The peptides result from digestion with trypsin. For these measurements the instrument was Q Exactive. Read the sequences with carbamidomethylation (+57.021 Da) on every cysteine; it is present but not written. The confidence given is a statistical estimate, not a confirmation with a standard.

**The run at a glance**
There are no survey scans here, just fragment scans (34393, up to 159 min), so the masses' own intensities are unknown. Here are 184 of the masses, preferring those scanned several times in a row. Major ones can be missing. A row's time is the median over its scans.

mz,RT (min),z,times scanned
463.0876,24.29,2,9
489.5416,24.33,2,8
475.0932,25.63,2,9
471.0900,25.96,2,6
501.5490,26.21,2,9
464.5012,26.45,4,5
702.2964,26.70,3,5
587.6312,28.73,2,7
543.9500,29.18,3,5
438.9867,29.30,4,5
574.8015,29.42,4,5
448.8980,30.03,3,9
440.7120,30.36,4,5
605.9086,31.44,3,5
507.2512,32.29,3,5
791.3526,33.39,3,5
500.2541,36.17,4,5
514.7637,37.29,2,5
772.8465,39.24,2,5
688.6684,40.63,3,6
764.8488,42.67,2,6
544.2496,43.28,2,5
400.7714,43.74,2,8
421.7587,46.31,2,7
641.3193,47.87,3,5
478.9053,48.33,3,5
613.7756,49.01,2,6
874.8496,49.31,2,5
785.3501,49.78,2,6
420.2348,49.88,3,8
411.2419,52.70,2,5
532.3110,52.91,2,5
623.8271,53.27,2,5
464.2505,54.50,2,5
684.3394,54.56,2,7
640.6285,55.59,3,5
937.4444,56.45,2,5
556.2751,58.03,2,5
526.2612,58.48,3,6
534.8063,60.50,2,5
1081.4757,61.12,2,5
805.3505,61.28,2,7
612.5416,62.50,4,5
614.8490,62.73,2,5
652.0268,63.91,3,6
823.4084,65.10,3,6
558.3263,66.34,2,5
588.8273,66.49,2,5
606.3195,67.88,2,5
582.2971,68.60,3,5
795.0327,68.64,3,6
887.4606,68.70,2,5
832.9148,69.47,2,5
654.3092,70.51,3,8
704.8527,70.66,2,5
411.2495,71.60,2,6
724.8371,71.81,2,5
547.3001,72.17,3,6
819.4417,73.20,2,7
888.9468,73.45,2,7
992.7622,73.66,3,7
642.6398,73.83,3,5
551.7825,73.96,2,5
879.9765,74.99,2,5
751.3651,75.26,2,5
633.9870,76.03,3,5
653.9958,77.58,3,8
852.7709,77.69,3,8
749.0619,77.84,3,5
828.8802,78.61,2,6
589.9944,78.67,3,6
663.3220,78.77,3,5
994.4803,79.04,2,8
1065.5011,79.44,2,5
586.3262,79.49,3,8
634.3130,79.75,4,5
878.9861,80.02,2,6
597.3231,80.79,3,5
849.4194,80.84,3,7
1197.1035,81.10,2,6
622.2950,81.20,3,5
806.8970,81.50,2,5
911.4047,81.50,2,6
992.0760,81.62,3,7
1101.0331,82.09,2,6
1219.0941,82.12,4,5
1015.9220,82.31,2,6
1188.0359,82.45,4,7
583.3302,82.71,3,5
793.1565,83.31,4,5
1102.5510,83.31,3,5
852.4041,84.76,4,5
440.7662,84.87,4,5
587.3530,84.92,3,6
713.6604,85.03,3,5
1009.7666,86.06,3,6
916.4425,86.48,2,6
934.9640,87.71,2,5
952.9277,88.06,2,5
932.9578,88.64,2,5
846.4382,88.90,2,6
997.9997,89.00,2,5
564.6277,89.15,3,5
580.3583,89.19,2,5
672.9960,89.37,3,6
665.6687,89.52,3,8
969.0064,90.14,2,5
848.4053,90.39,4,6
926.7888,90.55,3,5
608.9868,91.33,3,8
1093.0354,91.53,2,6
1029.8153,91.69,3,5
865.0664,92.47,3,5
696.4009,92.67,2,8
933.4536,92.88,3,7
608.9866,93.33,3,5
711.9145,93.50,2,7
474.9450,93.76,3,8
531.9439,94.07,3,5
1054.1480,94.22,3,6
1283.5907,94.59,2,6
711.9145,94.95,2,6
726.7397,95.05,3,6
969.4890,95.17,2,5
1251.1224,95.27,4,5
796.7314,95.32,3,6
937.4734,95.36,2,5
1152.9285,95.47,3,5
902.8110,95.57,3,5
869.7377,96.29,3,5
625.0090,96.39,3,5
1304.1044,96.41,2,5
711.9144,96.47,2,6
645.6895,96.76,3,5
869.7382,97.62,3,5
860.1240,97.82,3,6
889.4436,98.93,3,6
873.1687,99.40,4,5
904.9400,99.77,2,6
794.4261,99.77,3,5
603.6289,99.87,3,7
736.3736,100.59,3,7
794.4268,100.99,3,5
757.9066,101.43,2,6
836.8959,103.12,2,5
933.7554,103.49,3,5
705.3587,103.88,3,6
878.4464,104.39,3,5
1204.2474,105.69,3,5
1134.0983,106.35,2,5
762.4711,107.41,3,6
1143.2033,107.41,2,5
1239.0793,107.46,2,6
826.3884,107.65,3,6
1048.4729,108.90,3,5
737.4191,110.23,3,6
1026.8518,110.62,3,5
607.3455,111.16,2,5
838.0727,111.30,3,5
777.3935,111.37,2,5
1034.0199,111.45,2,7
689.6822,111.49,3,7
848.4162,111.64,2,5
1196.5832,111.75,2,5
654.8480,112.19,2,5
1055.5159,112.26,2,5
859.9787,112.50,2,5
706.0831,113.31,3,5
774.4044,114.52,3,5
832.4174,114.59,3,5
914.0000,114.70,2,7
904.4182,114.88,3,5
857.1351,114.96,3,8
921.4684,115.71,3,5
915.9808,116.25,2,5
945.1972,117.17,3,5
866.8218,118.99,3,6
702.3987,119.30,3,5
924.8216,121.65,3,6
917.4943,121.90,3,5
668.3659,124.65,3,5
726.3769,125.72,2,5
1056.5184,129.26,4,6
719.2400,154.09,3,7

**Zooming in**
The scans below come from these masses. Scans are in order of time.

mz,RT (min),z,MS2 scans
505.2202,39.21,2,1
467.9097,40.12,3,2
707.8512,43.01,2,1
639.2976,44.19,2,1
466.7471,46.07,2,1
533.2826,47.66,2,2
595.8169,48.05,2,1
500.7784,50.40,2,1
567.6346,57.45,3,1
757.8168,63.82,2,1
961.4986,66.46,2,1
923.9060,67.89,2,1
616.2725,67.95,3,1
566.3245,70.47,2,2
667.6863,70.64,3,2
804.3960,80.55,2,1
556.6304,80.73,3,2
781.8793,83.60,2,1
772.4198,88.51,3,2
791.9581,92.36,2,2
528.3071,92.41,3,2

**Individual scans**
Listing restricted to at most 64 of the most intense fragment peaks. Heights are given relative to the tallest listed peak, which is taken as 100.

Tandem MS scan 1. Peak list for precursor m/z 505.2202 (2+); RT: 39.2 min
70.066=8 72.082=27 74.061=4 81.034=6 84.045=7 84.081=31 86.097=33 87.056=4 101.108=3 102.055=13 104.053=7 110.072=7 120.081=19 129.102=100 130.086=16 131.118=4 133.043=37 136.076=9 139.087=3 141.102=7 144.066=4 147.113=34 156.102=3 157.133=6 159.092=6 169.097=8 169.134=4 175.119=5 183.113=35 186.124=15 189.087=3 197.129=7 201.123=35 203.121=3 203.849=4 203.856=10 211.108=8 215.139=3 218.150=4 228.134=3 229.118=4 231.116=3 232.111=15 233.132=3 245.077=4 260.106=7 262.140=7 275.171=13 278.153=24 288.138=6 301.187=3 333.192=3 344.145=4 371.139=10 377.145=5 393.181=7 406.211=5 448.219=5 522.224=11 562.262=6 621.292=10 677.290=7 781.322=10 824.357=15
Proposed peptide: EVCVEDMK
Posterior probability: 99%
Ion assignments: y1 147.113, y2 278.153, y3 393.181, y4 522.224, y5 621.292, y6 781.322, b2 229.118, y1-H2O 129.102, y1-NH3 130.086, b2-H2O 211.108, b3-H2O 371.139, a1 102.055, a2 201.123, VED internal 344.145, immonium V 72.082, immonium E-H2O 84.045, immonium K-NH3 84.081, immonium K 101.108, immonium M 104.053, immonium C(cam) 133.043

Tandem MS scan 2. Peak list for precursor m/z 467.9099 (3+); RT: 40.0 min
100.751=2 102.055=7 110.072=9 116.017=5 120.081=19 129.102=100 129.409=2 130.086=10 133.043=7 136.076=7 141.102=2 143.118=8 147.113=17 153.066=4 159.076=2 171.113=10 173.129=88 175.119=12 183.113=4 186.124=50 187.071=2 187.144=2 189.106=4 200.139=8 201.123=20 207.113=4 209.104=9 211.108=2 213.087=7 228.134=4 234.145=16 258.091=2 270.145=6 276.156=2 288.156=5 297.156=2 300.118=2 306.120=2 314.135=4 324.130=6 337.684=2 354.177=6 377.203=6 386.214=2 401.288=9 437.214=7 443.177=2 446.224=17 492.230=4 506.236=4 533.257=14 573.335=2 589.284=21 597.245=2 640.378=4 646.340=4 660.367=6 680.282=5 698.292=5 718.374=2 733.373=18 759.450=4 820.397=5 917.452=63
Proposed peptide: LGEGKPCSGDIIR
Posterior probability: 99%
Ion assignments: y1 175.119, y3 401.288, y5 573.335, y6 660.367, y7 820.397, y8 917.452, b2 171.113, a2 143.118, immonium E 102.055, immonium C(cam) 133.043

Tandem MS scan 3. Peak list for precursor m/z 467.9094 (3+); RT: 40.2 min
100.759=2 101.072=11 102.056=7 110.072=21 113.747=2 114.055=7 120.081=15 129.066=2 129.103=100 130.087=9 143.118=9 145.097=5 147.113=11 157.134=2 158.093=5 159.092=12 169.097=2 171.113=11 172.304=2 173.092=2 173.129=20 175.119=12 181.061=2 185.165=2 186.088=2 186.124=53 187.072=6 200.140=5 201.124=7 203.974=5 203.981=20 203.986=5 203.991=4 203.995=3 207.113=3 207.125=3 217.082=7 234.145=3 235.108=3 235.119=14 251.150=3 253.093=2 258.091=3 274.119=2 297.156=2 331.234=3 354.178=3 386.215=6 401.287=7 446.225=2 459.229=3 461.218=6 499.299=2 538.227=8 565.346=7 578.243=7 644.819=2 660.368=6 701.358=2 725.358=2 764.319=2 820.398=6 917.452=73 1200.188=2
The same precursor as scan 2 and at about the same time. The peaks in common include scan 2's b2, y1, y3, y6, y7 and y8.
Proposed peptide: LGEGKPCSGDIIR
Posterior probability: 99%
Ion assignments: y1 175.119, y3 401.287, y6 660.368, y7 820.398, y8 917.452, y8++ 459.229, y12++ 644.819, b2 171.113, y1-NH3 158.093, a2 143.118, parent++ 701.358, immonium E 102.056

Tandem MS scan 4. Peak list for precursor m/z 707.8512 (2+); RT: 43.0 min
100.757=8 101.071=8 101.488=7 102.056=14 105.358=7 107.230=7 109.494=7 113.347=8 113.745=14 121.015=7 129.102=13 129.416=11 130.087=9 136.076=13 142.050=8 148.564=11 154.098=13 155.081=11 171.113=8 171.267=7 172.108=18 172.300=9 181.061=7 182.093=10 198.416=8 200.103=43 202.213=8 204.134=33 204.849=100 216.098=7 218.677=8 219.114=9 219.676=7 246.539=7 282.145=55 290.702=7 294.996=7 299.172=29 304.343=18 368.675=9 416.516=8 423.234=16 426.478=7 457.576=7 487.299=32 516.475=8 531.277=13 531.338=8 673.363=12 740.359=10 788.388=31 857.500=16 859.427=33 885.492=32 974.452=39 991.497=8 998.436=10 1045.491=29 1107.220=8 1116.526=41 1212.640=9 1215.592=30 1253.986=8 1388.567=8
Proposed peptide: QAVAADADADLQAR
Posterior probability: 99%
Ion assignments: y4 487.299, y6 673.363, y7 788.388, y8 859.427, y9 974.452, y10 1045.491, y11 1116.526, y12 1215.592, b2 200.103, b3 299.172, b2-H2O 182.093, b3-NH3 282.145, b5-H2O 423.234, a1 101.071, a2 172.108, AV internal 171.113

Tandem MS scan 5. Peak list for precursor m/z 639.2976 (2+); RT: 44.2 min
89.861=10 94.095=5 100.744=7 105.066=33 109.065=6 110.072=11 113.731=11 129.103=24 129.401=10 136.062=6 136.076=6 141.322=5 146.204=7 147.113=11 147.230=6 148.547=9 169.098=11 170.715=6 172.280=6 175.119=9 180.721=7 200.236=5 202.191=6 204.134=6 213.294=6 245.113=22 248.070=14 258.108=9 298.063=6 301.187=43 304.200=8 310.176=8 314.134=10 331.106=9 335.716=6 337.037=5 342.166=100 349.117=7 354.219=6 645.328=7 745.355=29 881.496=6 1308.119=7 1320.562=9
Proposed peptide: SCTLAPDTMPGK
Posterior probability: 95%
Ion assignments: y1 147.113, y2 204.134, y3 301.187, y7 745.355, b2 248.070, b3 349.117, y1-H2O 129.103, b3-H2O 331.106, PDT internal 314.134

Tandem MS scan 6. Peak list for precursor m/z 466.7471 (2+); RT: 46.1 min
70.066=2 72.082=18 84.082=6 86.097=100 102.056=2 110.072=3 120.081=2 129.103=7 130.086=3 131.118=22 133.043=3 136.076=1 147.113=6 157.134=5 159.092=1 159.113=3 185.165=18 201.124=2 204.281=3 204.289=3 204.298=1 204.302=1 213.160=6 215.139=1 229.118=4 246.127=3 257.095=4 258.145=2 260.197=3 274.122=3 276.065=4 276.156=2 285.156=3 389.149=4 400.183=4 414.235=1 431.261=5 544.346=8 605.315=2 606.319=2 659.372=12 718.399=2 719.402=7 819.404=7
Proposed peptide: LCDLGNIK
Posterior probability: 99%
Ion assignments: y1 147.113, y2 260.197, y4 431.261, y5 544.346, y6 659.372, y7 819.404, b2 274.122, b3 389.149, y1-H2O 129.103, y1-NH3 130.086, y4-NH3 414.235, a2 246.127, DL-CO internal 201.124, DL internal 229.118, CD internal 276.065, LGN internal 285.156, DLGN internal 400.183, immonium K-NH3 84.082, immonium L/I 86.097, immonium C(cam) 133.043

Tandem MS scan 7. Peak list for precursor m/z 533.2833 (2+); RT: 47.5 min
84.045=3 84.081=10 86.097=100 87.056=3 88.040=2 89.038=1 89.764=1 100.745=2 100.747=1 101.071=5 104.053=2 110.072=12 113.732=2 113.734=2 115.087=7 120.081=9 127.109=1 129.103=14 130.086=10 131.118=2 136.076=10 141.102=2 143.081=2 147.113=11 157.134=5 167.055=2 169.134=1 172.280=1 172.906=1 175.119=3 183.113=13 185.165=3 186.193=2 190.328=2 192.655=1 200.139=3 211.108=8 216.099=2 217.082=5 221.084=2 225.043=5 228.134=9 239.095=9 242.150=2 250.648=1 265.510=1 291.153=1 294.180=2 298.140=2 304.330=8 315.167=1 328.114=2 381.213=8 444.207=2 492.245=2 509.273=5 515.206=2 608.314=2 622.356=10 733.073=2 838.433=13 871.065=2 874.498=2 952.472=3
Proposed peptide: LNSEIQSFK
Posterior probability: 99%
Ion assignments: y1 147.113, y2 294.180, y3 381.213, y4 509.273, y5 622.356, y7 838.433, y8 952.472, b2 228.134, b3 315.167, b4 444.207, y1-H2O 129.103, y1-NH3 130.086, y4-NH3 492.245, b2-NH3 211.108, b3-NH3 298.140, a2 200.139, QS internal 216.099, SE internal 217.082, IQ internal 242.150, immonium E-H2O 84.045, immonium K-NH3 84.081, immonium L/I 86.097, immonium N 87.056, immonium Q 101.071, immonium F 120.081

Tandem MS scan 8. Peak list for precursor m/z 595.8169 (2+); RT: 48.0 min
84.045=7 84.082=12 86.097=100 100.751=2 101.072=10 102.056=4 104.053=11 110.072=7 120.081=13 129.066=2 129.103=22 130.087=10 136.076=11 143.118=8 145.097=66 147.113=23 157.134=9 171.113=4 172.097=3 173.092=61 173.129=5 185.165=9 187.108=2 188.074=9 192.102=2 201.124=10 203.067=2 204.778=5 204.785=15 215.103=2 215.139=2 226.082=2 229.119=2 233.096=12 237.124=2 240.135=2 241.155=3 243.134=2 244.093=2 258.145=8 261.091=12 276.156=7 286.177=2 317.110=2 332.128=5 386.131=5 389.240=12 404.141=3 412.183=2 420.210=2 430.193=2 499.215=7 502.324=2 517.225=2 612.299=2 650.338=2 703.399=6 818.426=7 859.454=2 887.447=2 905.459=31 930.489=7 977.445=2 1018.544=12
Proposed peptide: TALSDNSIIEK
Posterior probability: 99%
Ion assignments: y1 147.113, y2 276.156, y3 389.240, y4 502.324, y6 703.399, y7 818.426, y8 905.459, y9 1018.544, b2 173.092, b3 286.177, y1-H2O 129.103, y1-NH3 130.087, y2-H2O 258.145, y8-H2O 887.447, a2 145.097, LS-CO internal 173.129, LS internal 201.124, SD internal 203.067, IE-CO internal 215.139, IE internal 243.134, SDN internal 317.110, SDNS internal 404.141, LSDN internal 430.193, immonium E-H2O 84.045, immonium K-NH3 84.082, immonium L/I 86.097, immonium E 102.056

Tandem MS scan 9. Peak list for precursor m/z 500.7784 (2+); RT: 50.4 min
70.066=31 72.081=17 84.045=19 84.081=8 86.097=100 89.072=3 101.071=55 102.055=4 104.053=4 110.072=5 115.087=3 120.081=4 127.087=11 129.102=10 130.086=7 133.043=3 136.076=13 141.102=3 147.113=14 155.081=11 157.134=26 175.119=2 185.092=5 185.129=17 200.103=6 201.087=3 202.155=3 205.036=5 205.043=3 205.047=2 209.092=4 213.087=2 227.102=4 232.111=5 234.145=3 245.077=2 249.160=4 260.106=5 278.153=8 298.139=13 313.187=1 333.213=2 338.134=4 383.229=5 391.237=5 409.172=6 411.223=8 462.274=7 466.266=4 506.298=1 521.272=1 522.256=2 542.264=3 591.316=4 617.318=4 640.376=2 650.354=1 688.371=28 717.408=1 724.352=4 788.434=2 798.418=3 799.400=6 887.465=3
Proposed peptide: LAQPEALMK
Posterior probability: 99%
Ion assignments: y1 147.113, y2 278.153, y3 391.237, y4 462.274, y5 591.316, y6 688.371, y8 887.465, b2 185.129, b3 313.187, y1-H2O 129.102, y1-NH3 130.086, y7-H2O 798.418, y7-NH3 799.400, b5-H2O 521.272, b5-NH3 522.256, a2 157.134, AQ internal 200.103, EA internal 201.087, PE-H2O internal 209.092, PE internal 227.102, PEA internal 298.139, PEAL internal 411.223, PEALM internal 542.264, immonium P 70.066, immonium E-H2O 84.045, immonium K-NH3 84.081, immonium L/I 86.097, immonium Q 101.071, immonium E 102.055, immonium M 104.053

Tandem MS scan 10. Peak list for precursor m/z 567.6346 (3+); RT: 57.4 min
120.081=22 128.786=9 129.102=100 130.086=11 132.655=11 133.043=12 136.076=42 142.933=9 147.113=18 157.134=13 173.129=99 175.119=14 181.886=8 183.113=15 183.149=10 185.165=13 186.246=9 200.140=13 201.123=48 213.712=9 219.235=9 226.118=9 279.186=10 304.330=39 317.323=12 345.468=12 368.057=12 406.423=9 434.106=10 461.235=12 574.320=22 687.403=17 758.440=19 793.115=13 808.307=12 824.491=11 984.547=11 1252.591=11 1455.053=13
Proposed peptide: unassigned

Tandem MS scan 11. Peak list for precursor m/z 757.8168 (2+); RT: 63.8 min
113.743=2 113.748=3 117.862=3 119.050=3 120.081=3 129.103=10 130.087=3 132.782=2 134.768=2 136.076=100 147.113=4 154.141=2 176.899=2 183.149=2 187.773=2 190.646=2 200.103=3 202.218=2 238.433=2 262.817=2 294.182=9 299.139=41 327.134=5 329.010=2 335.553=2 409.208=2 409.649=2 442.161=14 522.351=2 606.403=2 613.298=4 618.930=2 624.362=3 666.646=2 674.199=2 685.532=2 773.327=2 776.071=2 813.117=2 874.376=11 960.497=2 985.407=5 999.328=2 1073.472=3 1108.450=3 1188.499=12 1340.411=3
Proposed peptide: YYDAQTCGFDFK
Posterior probability: 99%
Ion assignments: y1 147.113, y2 294.182, y3 409.208, y5 613.298, y6 773.327, y7 874.376, y9 1073.472, y10 1188.499, b2 327.134, b3 442.161, y1-H2O 129.103, y1-NH3 130.087, y8-NH3 985.407, a2 299.139, AQ internal 200.103, immonium F 120.081, immonium Y 136.076

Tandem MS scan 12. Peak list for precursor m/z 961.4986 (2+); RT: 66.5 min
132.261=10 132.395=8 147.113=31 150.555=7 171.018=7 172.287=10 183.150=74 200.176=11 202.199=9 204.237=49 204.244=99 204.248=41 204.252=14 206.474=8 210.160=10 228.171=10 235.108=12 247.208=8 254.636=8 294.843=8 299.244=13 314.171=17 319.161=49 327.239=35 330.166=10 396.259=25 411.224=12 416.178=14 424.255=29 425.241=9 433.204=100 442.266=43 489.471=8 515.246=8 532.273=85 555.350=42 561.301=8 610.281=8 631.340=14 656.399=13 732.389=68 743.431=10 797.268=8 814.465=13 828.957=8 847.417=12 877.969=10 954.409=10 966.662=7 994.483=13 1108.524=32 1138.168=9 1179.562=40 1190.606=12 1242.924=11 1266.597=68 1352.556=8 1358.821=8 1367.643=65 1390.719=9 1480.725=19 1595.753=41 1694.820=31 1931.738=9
Proposed peptide: KVVDLTSANFDTVVNGDK
Posterior probability: 99%
Ion assignments: y1 147.113, y3 319.161, y4 433.204, y5 532.273, y6 631.340, y7 732.389, y8 847.417, y9 994.483, y10 1108.524, y11 1179.562, y12 1266.597, y13 1367.643, y14 1480.725, y15 1595.753, y16 1694.820, b2 228.171, b3 327.239, b4 442.266, b5 555.350, b6 656.399, b7 743.431, b8 814.465, b11 1190.606, b13 1390.719, y4-NH3 416.178, y5-NH3 515.246, b2-H2O 210.160, b4-H2O 424.255, b4-NH3 425.241, a2 200.176, a3 299.244, VVD internal 314.171, DLT internal 330.166

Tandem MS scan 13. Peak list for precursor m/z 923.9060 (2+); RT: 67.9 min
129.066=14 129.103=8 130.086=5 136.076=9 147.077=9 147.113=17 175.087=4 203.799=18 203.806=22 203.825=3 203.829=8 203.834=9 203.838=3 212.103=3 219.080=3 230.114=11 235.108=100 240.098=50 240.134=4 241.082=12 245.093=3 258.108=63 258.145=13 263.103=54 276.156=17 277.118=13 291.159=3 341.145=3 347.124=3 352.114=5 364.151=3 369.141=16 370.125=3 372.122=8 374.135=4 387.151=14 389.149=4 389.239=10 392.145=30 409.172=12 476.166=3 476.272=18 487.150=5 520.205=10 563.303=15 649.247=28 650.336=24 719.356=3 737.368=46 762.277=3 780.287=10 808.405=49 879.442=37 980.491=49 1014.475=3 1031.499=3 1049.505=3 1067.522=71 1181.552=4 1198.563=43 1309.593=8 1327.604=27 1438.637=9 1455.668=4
Proposed peptide: DFEQEMSTAASSSSLEK
Posterior probability: 99%
Ion assignments: y1 147.113, y2 276.156, y3 389.239, y4 476.272, y5 563.303, y6 650.336, y7 737.368, y8 808.405, y9 879.442, y10 980.491, y11 1067.522, y12 1198.563, y13 1327.604, y14 1455.668, b2 263.103, b3 392.145, b4 520.205, b5 649.247, b6 780.287, y1-H2O 129.103, y1-NH3 130.086, y2-H2O 258.145, y7-H2O 719.356, y11-H2O 1049.505, y13-H2O 1309.593, y14-NH3 1438.637, b2-H2O 245.093, b3-H2O 374.135, b6-H2O 762.277, a2 235.108, a3 364.151, AAS-H2O internal 212.103, MS internal 219.080, AAS internal 230.114, EQ-H2O internal 240.098, EQ internal 258.108, FE internal 277.118, EQE-H2O internal 369.141, EQE internal 387.151, QEM internal 389.149

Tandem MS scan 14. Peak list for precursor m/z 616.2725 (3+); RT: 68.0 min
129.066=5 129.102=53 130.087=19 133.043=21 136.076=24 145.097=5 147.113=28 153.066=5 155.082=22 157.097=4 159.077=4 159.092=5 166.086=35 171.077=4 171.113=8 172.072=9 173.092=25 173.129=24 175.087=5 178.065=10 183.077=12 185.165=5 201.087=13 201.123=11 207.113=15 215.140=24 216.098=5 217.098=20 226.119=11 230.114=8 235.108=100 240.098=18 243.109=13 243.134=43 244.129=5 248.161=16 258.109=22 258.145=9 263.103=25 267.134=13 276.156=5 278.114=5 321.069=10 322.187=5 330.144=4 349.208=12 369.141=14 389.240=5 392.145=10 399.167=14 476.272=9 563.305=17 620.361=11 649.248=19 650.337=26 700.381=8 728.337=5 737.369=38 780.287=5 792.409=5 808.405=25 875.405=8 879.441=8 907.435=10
The same neutral mass as scan 13, at another charge and at about the same time. The peaks in common include that scan's y2, y3, y4, y5, y6, y7, y8 and y9.
Proposed peptide: DFEQEMSTAASSSSLEK
Posterior probability: 99%
Ion assignments: y1 147.113, y2 276.156, y3 389.240, y4 476.272, y5 563.305, y6 650.337, y7 737.369, y8 808.405, y9 879.441, y14++ 728.337, b2 263.103, b3 392.145, b5 649.248, b6 780.287, y1-H2O 129.102, y1-NH3 130.087, y2-H2O 258.145, a2 235.108, TAA-H2O internal 226.119, AAS internal 230.114, TAA internal 244.129

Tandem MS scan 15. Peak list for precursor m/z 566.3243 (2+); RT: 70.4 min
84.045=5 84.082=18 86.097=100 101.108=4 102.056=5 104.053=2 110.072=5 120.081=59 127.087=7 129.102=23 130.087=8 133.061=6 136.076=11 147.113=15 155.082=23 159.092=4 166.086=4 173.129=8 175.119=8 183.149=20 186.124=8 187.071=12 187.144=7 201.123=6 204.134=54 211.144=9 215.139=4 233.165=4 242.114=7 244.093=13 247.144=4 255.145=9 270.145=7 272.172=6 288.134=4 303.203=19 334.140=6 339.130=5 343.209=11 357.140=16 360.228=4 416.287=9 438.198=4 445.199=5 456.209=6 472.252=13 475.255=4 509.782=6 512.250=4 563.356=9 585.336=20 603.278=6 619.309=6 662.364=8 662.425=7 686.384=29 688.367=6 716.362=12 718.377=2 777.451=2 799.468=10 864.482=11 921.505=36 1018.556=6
Proposed peptide: LPGSDVFLVGK
Posterior probability: 99%
Ion assignments: y1 147.113, y2 204.134, y3 303.203, y4 416.287, y5 563.356, y6 662.425, y7 777.451, y8 864.482, y9 921.505, y10 1018.556, y10++ 509.782, b2 211.144, b7 716.362, y1-H2O 129.102, y1-NH3 130.087, y2-H2O 186.124, a2 183.149, a7 688.367, PG-CO internal 127.087, PG internal 155.082, PGS internal 242.114, VF internal 247.144, PGSD internal 357.140, VFL internal 360.228, PGSDV internal 456.209, DVFL internal 475.255, PGSDVF internal 603.278, immonium K-NH3 84.082, immonium L/I 86.097, immonium K 101.108, immonium F 120.081

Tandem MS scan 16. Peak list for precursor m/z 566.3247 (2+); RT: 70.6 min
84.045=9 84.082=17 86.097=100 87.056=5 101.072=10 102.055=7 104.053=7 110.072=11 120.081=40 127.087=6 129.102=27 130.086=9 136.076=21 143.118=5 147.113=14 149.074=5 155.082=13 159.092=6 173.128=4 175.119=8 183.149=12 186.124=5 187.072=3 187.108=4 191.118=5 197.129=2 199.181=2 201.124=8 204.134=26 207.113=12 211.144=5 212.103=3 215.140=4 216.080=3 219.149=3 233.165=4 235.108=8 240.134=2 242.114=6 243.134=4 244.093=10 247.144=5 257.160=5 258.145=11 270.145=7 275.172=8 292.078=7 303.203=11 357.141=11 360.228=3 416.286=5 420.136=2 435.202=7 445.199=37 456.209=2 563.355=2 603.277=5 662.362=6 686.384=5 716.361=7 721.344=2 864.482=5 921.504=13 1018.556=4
The same precursor as scan 15 and at about the same time. The peaks in common include that scan's y1, y2, y3, y4, y5, y8, y9 and y10.
Proposed peptide: LPGSDVFLVGK
Posterior probability: 99%
Ion assignments: y1 147.113, y2 204.134, y3 303.203, y4 416.286, y5 563.355, y8 864.482, y9 921.504, y10 1018.556, b2 211.144, b7 716.361, y1-H2O 129.102, y1-NH3 130.086, y2-H2O 186.124, y2-NH3 187.108, a2 183.149, PG-CO internal 127.087, PG internal 155.082, VF-CO internal 219.149, PGS internal 242.114, VF internal 247.144, PGSD internal 357.141, VFL internal 360.228, PGSDV internal 456.209, PGSDVF internal 603.277, immonium K-NH3 84.082, immonium L/I 86.097, immonium F 120.081

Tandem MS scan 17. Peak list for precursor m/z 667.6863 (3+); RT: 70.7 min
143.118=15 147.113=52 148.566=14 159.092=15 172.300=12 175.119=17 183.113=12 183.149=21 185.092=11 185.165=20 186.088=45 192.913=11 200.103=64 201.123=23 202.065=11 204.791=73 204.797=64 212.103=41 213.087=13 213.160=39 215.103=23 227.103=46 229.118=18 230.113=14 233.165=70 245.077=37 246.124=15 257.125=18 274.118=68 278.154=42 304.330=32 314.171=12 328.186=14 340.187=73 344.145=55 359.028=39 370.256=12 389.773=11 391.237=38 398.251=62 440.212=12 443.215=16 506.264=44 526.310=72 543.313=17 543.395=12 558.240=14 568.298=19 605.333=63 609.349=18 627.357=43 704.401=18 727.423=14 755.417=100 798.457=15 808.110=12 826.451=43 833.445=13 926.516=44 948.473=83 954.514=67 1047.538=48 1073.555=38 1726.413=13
Proposed peptide: RLQQTQAQVDEVVDIMK
Posterior probability: 99%
Ion assignments: y1 147.113, y2 278.154, y3 391.237, y4 506.264, y5 605.333, y6 704.401, y7 833.445, y8 948.473, y9 1047.538, b3 398.251, b4 526.310, b5 627.357, b6 755.417, b7 826.451, b8 954.514, b5-H2O 609.349, a3 370.256, a6 727.423, a7 798.457, a8 926.516, VVD internal 314.171, EVV internal 328.186, VDE internal 344.145, VDEV internal 443.215

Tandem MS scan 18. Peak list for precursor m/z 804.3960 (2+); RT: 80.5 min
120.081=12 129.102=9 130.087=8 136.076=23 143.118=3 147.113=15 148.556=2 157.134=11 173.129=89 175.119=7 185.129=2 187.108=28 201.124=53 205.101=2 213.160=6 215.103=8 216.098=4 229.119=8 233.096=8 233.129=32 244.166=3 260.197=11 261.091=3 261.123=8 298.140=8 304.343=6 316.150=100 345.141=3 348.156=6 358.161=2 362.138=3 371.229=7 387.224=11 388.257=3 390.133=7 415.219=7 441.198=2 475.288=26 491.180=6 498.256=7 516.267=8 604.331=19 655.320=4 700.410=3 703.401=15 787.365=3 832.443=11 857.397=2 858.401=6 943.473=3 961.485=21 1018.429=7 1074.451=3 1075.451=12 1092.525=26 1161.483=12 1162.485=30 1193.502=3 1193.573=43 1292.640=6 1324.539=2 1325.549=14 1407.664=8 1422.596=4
Proposed peptide: SLDVTMEEVESQIK
Posterior probability: 99%
Ion assignments: y1 147.113, y2 260.197, y3 388.257, y4 475.288, y5 604.331, y6 703.401, y7 832.443, y8 961.485, y9 1092.525, y10 1193.573, y11 1292.640, y12 1407.664, b2 201.124, b3 316.150, b4 415.219, b5 516.267, y1-H2O 129.102, y1-NH3 130.087, y3-NH3 371.229, y8-H2O 943.473, b3-H2O 298.140, b5-H2O 498.256, a2 173.129, a4 387.224, DV-CO internal 187.108, TM-CO internal 205.101, DV internal 215.103, SQ internal 216.098, LD internal 229.119, TM internal 233.096, ME internal 261.091, ESQ internal 345.141, EEV internal 358.161, TME internal 362.138, MEE internal 390.133, TMEE internal 491.180

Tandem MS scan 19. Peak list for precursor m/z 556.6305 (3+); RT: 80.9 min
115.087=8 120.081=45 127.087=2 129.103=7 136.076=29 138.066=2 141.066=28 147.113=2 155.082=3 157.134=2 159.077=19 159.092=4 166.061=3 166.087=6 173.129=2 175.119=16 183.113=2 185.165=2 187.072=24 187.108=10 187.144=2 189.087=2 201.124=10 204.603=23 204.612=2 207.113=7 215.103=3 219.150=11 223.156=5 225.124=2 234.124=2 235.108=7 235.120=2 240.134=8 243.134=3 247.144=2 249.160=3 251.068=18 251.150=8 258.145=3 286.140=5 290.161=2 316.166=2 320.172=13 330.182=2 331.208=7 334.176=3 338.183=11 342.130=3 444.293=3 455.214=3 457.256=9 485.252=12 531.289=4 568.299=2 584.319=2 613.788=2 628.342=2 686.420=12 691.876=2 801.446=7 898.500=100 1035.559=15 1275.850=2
Proposed peptide: ADVFSIHPDELIVGR
Posterior probability: 99%
Ion assignments: y1 175.119, y3 331.208, y4 444.293, y6 686.420, y7 801.446, y8 898.500, y9 1035.559, y12++ 691.876, b2 187.072, b3 286.140, a2 159.077, a3 258.145, SI-CO internal 173.129, SI-H2O internal 183.113, DV-CO internal 187.108, SI internal 201.124, FS-CO internal 207.113, DV internal 215.103, VF-CO internal 219.150, IH-CO internal 223.156, EL-H2O internal 225.124, FS internal 235.108, HP internal 235.120, EL internal 243.134, VF internal 247.144, IH internal 251.150, VFS-H2O internal 316.166, SIH-H2O internal 320.172, VFS internal 334.176, SIH internal 338.183, PDE internal 342.130, PDEL internal 455.214, FSIH internal 485.252, PDELI internal 568.299, immonium F 120.081

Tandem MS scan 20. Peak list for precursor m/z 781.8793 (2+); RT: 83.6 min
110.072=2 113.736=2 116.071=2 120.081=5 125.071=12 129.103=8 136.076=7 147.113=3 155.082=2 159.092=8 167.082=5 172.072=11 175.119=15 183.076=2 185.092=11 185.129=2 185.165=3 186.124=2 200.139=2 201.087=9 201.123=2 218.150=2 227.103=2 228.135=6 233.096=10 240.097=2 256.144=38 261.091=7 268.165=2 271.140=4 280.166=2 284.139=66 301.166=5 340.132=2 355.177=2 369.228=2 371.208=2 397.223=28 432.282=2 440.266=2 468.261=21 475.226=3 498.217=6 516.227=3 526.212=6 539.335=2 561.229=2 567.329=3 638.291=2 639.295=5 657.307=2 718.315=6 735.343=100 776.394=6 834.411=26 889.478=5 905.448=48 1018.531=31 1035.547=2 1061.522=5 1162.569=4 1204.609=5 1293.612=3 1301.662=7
Proposed peptide: EMPWLAVPYGNER as its M+1 isotope
Posterior probability: 99%
Ion assignments: y1 175.119, y4 475.226, y5 638.291, y6 735.343, y7 834.411, y8 905.448, y9 1018.531, y10 1204.609, y11 1301.662, b2 261.091, b5 657.307, y6-NH3 718.315, b3-H2O 340.132, b4-H2O 526.212, b5-H2O 639.295, a2 233.096, GN internal 172.072, LA internal 185.129, PW-CO internal 256.144, AVP internal 268.165, PW internal 284.139, WLA internal 371.208, PWL internal 397.223, PWLA internal 468.261, PYGNE internal 561.229, PWLAV internal 567.329, immonium Y 136.076, immonium W 159.092

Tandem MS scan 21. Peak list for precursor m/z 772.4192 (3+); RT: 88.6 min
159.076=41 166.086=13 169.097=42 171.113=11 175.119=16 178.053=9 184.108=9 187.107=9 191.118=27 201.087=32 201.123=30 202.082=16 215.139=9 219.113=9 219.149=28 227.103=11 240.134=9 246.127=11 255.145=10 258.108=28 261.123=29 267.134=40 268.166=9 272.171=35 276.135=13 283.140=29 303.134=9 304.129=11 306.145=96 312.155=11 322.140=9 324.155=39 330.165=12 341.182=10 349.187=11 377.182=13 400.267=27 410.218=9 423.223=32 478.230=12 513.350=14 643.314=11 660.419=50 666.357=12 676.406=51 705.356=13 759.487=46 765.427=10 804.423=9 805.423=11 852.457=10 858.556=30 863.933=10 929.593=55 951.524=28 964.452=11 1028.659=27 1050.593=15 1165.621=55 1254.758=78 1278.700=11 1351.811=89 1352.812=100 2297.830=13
Proposed peptide: TGFAEGSLSNPPEVAVVFLKPR
Posterior probability: 99%
Ion assignments: y1 175.119, y2 272.171, y3 400.267, y4 513.350, y5 660.419, y6 759.487, y7 858.556, y8 929.593, y9 1028.659, y11 1254.758, y12 1351.811, y12++ 676.406, b2 159.076, b3 306.145, b4 377.182, y2-NH3 255.145, a4 349.187, VA internal 171.113, FA-CO internal 191.118, AE internal 201.087, SL internal 201.123, SN internal 202.082, FA internal 219.113, PE internal 227.103, AEG internal 258.108, GFA internal 276.135, PPE internal 324.155, PPEV internal 423.223, y12 isotope 1352.812

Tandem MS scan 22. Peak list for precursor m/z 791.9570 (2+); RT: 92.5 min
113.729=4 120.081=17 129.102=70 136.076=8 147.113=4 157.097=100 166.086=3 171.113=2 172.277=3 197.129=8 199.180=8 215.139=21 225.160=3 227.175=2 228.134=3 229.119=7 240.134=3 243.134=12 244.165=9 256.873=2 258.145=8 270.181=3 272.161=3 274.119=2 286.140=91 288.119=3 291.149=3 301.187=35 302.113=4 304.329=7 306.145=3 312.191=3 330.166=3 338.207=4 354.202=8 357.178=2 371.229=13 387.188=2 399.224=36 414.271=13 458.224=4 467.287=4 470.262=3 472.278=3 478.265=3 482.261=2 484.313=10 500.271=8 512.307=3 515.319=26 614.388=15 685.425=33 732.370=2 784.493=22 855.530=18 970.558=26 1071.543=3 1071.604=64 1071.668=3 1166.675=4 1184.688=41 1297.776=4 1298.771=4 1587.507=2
Proposed peptide: GVEILTDAVAVTLGPK
Posterior probability: 99%
Ion assignments: y1 147.113, y2 244.165, y3 301.187, y4 414.271, y5 515.319, y6 614.388, y7 685.425, y8 784.493, y9 855.530, y10 970.558, y11 1071.604, y12 1184.688, y13 1297.776, b2 157.097, b3 286.140, b4 399.224, b5 512.307, y12-H2O 1166.675, a2 129.102, a3 258.145, a4 371.229, a5 484.313, AV internal 171.113, LT-H2O internal 197.129, IL-CO internal 199.180, LT internal 215.139, IL internal 227.175, VE internal 229.119, EI internal 243.134, VAV internal 270.181, AVT internal 272.161, TDA internal 288.119, LTD internal 330.166, DAVA internal 357.178, TDAV internal 387.188, y13 isotope 1298.771

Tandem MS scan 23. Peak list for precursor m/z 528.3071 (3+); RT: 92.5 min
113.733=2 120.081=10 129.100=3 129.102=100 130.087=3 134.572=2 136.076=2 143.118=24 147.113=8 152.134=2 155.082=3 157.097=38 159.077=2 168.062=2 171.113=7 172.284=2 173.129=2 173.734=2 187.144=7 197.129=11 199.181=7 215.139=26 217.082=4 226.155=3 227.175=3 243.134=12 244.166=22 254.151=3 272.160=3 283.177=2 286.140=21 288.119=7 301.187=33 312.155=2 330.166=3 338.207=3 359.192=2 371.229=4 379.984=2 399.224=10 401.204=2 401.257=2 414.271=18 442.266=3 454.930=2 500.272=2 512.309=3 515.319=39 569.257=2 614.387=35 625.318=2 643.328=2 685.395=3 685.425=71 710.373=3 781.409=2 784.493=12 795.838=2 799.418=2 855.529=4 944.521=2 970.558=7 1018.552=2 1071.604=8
Same neutral mass as scan 22, in a different charge state and at about the same time. The peaks in common include scan 22's y4, y5, y6, y7, y8, y9, y10 and y11.
Proposed peptide: GVEILTDAVAVTLGPK
Posterior probability: 99%
Ion assignments: y1 147.113, y2 244.166, y3 301.187, y4 414.271, y5 515.319, y6 614.387, y7 685.425, y8 784.493, y9 855.529, y10 970.558, y11 1071.604, b2 157.097, b3 286.140, b4 399.224, b5 512.309, b8 799.418, y1-NH3 130.087, y2-H2O 226.155, y3-H2O 283.177, b7-H2O 710.373, b8-H2O 781.409, a2 129.102, a4 371.229, AV-CO internal 143.118, GP internal 155.082, AV internal 171.113, LT-CO internal 187.144, LT-H2O internal 197.129, IL-CO internal 199.181, LT internal 215.139, TD internal 217.082, IL internal 227.175, EI internal 243.134, AVT-H2O internal 254.151, AVT internal 272.160, TDA internal 288.119, LTD-H2O internal 312.155, LTD internal 330.166, LTDA internal 401.204

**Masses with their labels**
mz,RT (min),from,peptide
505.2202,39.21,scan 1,EVCVEDMK
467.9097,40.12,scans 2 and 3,LGEGKPCSGDIIR
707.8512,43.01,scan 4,QAVAADADADLQAR
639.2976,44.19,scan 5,SCTLAPDTMPGK
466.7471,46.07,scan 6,LCDLGNIK
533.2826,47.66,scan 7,LNSEIQSFK
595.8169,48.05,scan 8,TALSDNSIIEK
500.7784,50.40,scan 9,LAQPEALMK
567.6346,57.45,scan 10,unlabelled
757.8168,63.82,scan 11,YYDAQTCGFDFK
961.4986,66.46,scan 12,KVVDLTSANFDTVVNGDK
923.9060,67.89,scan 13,DFEQEMSTAASSSSLEK
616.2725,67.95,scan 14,DFEQEMSTAASSSSLEK
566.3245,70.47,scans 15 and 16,LPGSDVFLVGK
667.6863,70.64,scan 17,RLQQTQAQVDEVVDIMK
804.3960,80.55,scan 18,SLDVTMEEVESQIK
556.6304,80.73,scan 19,ADVFSIHPDELIVGR
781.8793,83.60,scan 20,EMPWLAVPYGNER as its M+1 isotope
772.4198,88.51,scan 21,TGFAEGSLSNPPEVAVVFLKPR
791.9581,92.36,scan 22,GVEILTDAVAVTLGPK
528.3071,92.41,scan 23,GVEILTDAVAVTLGPK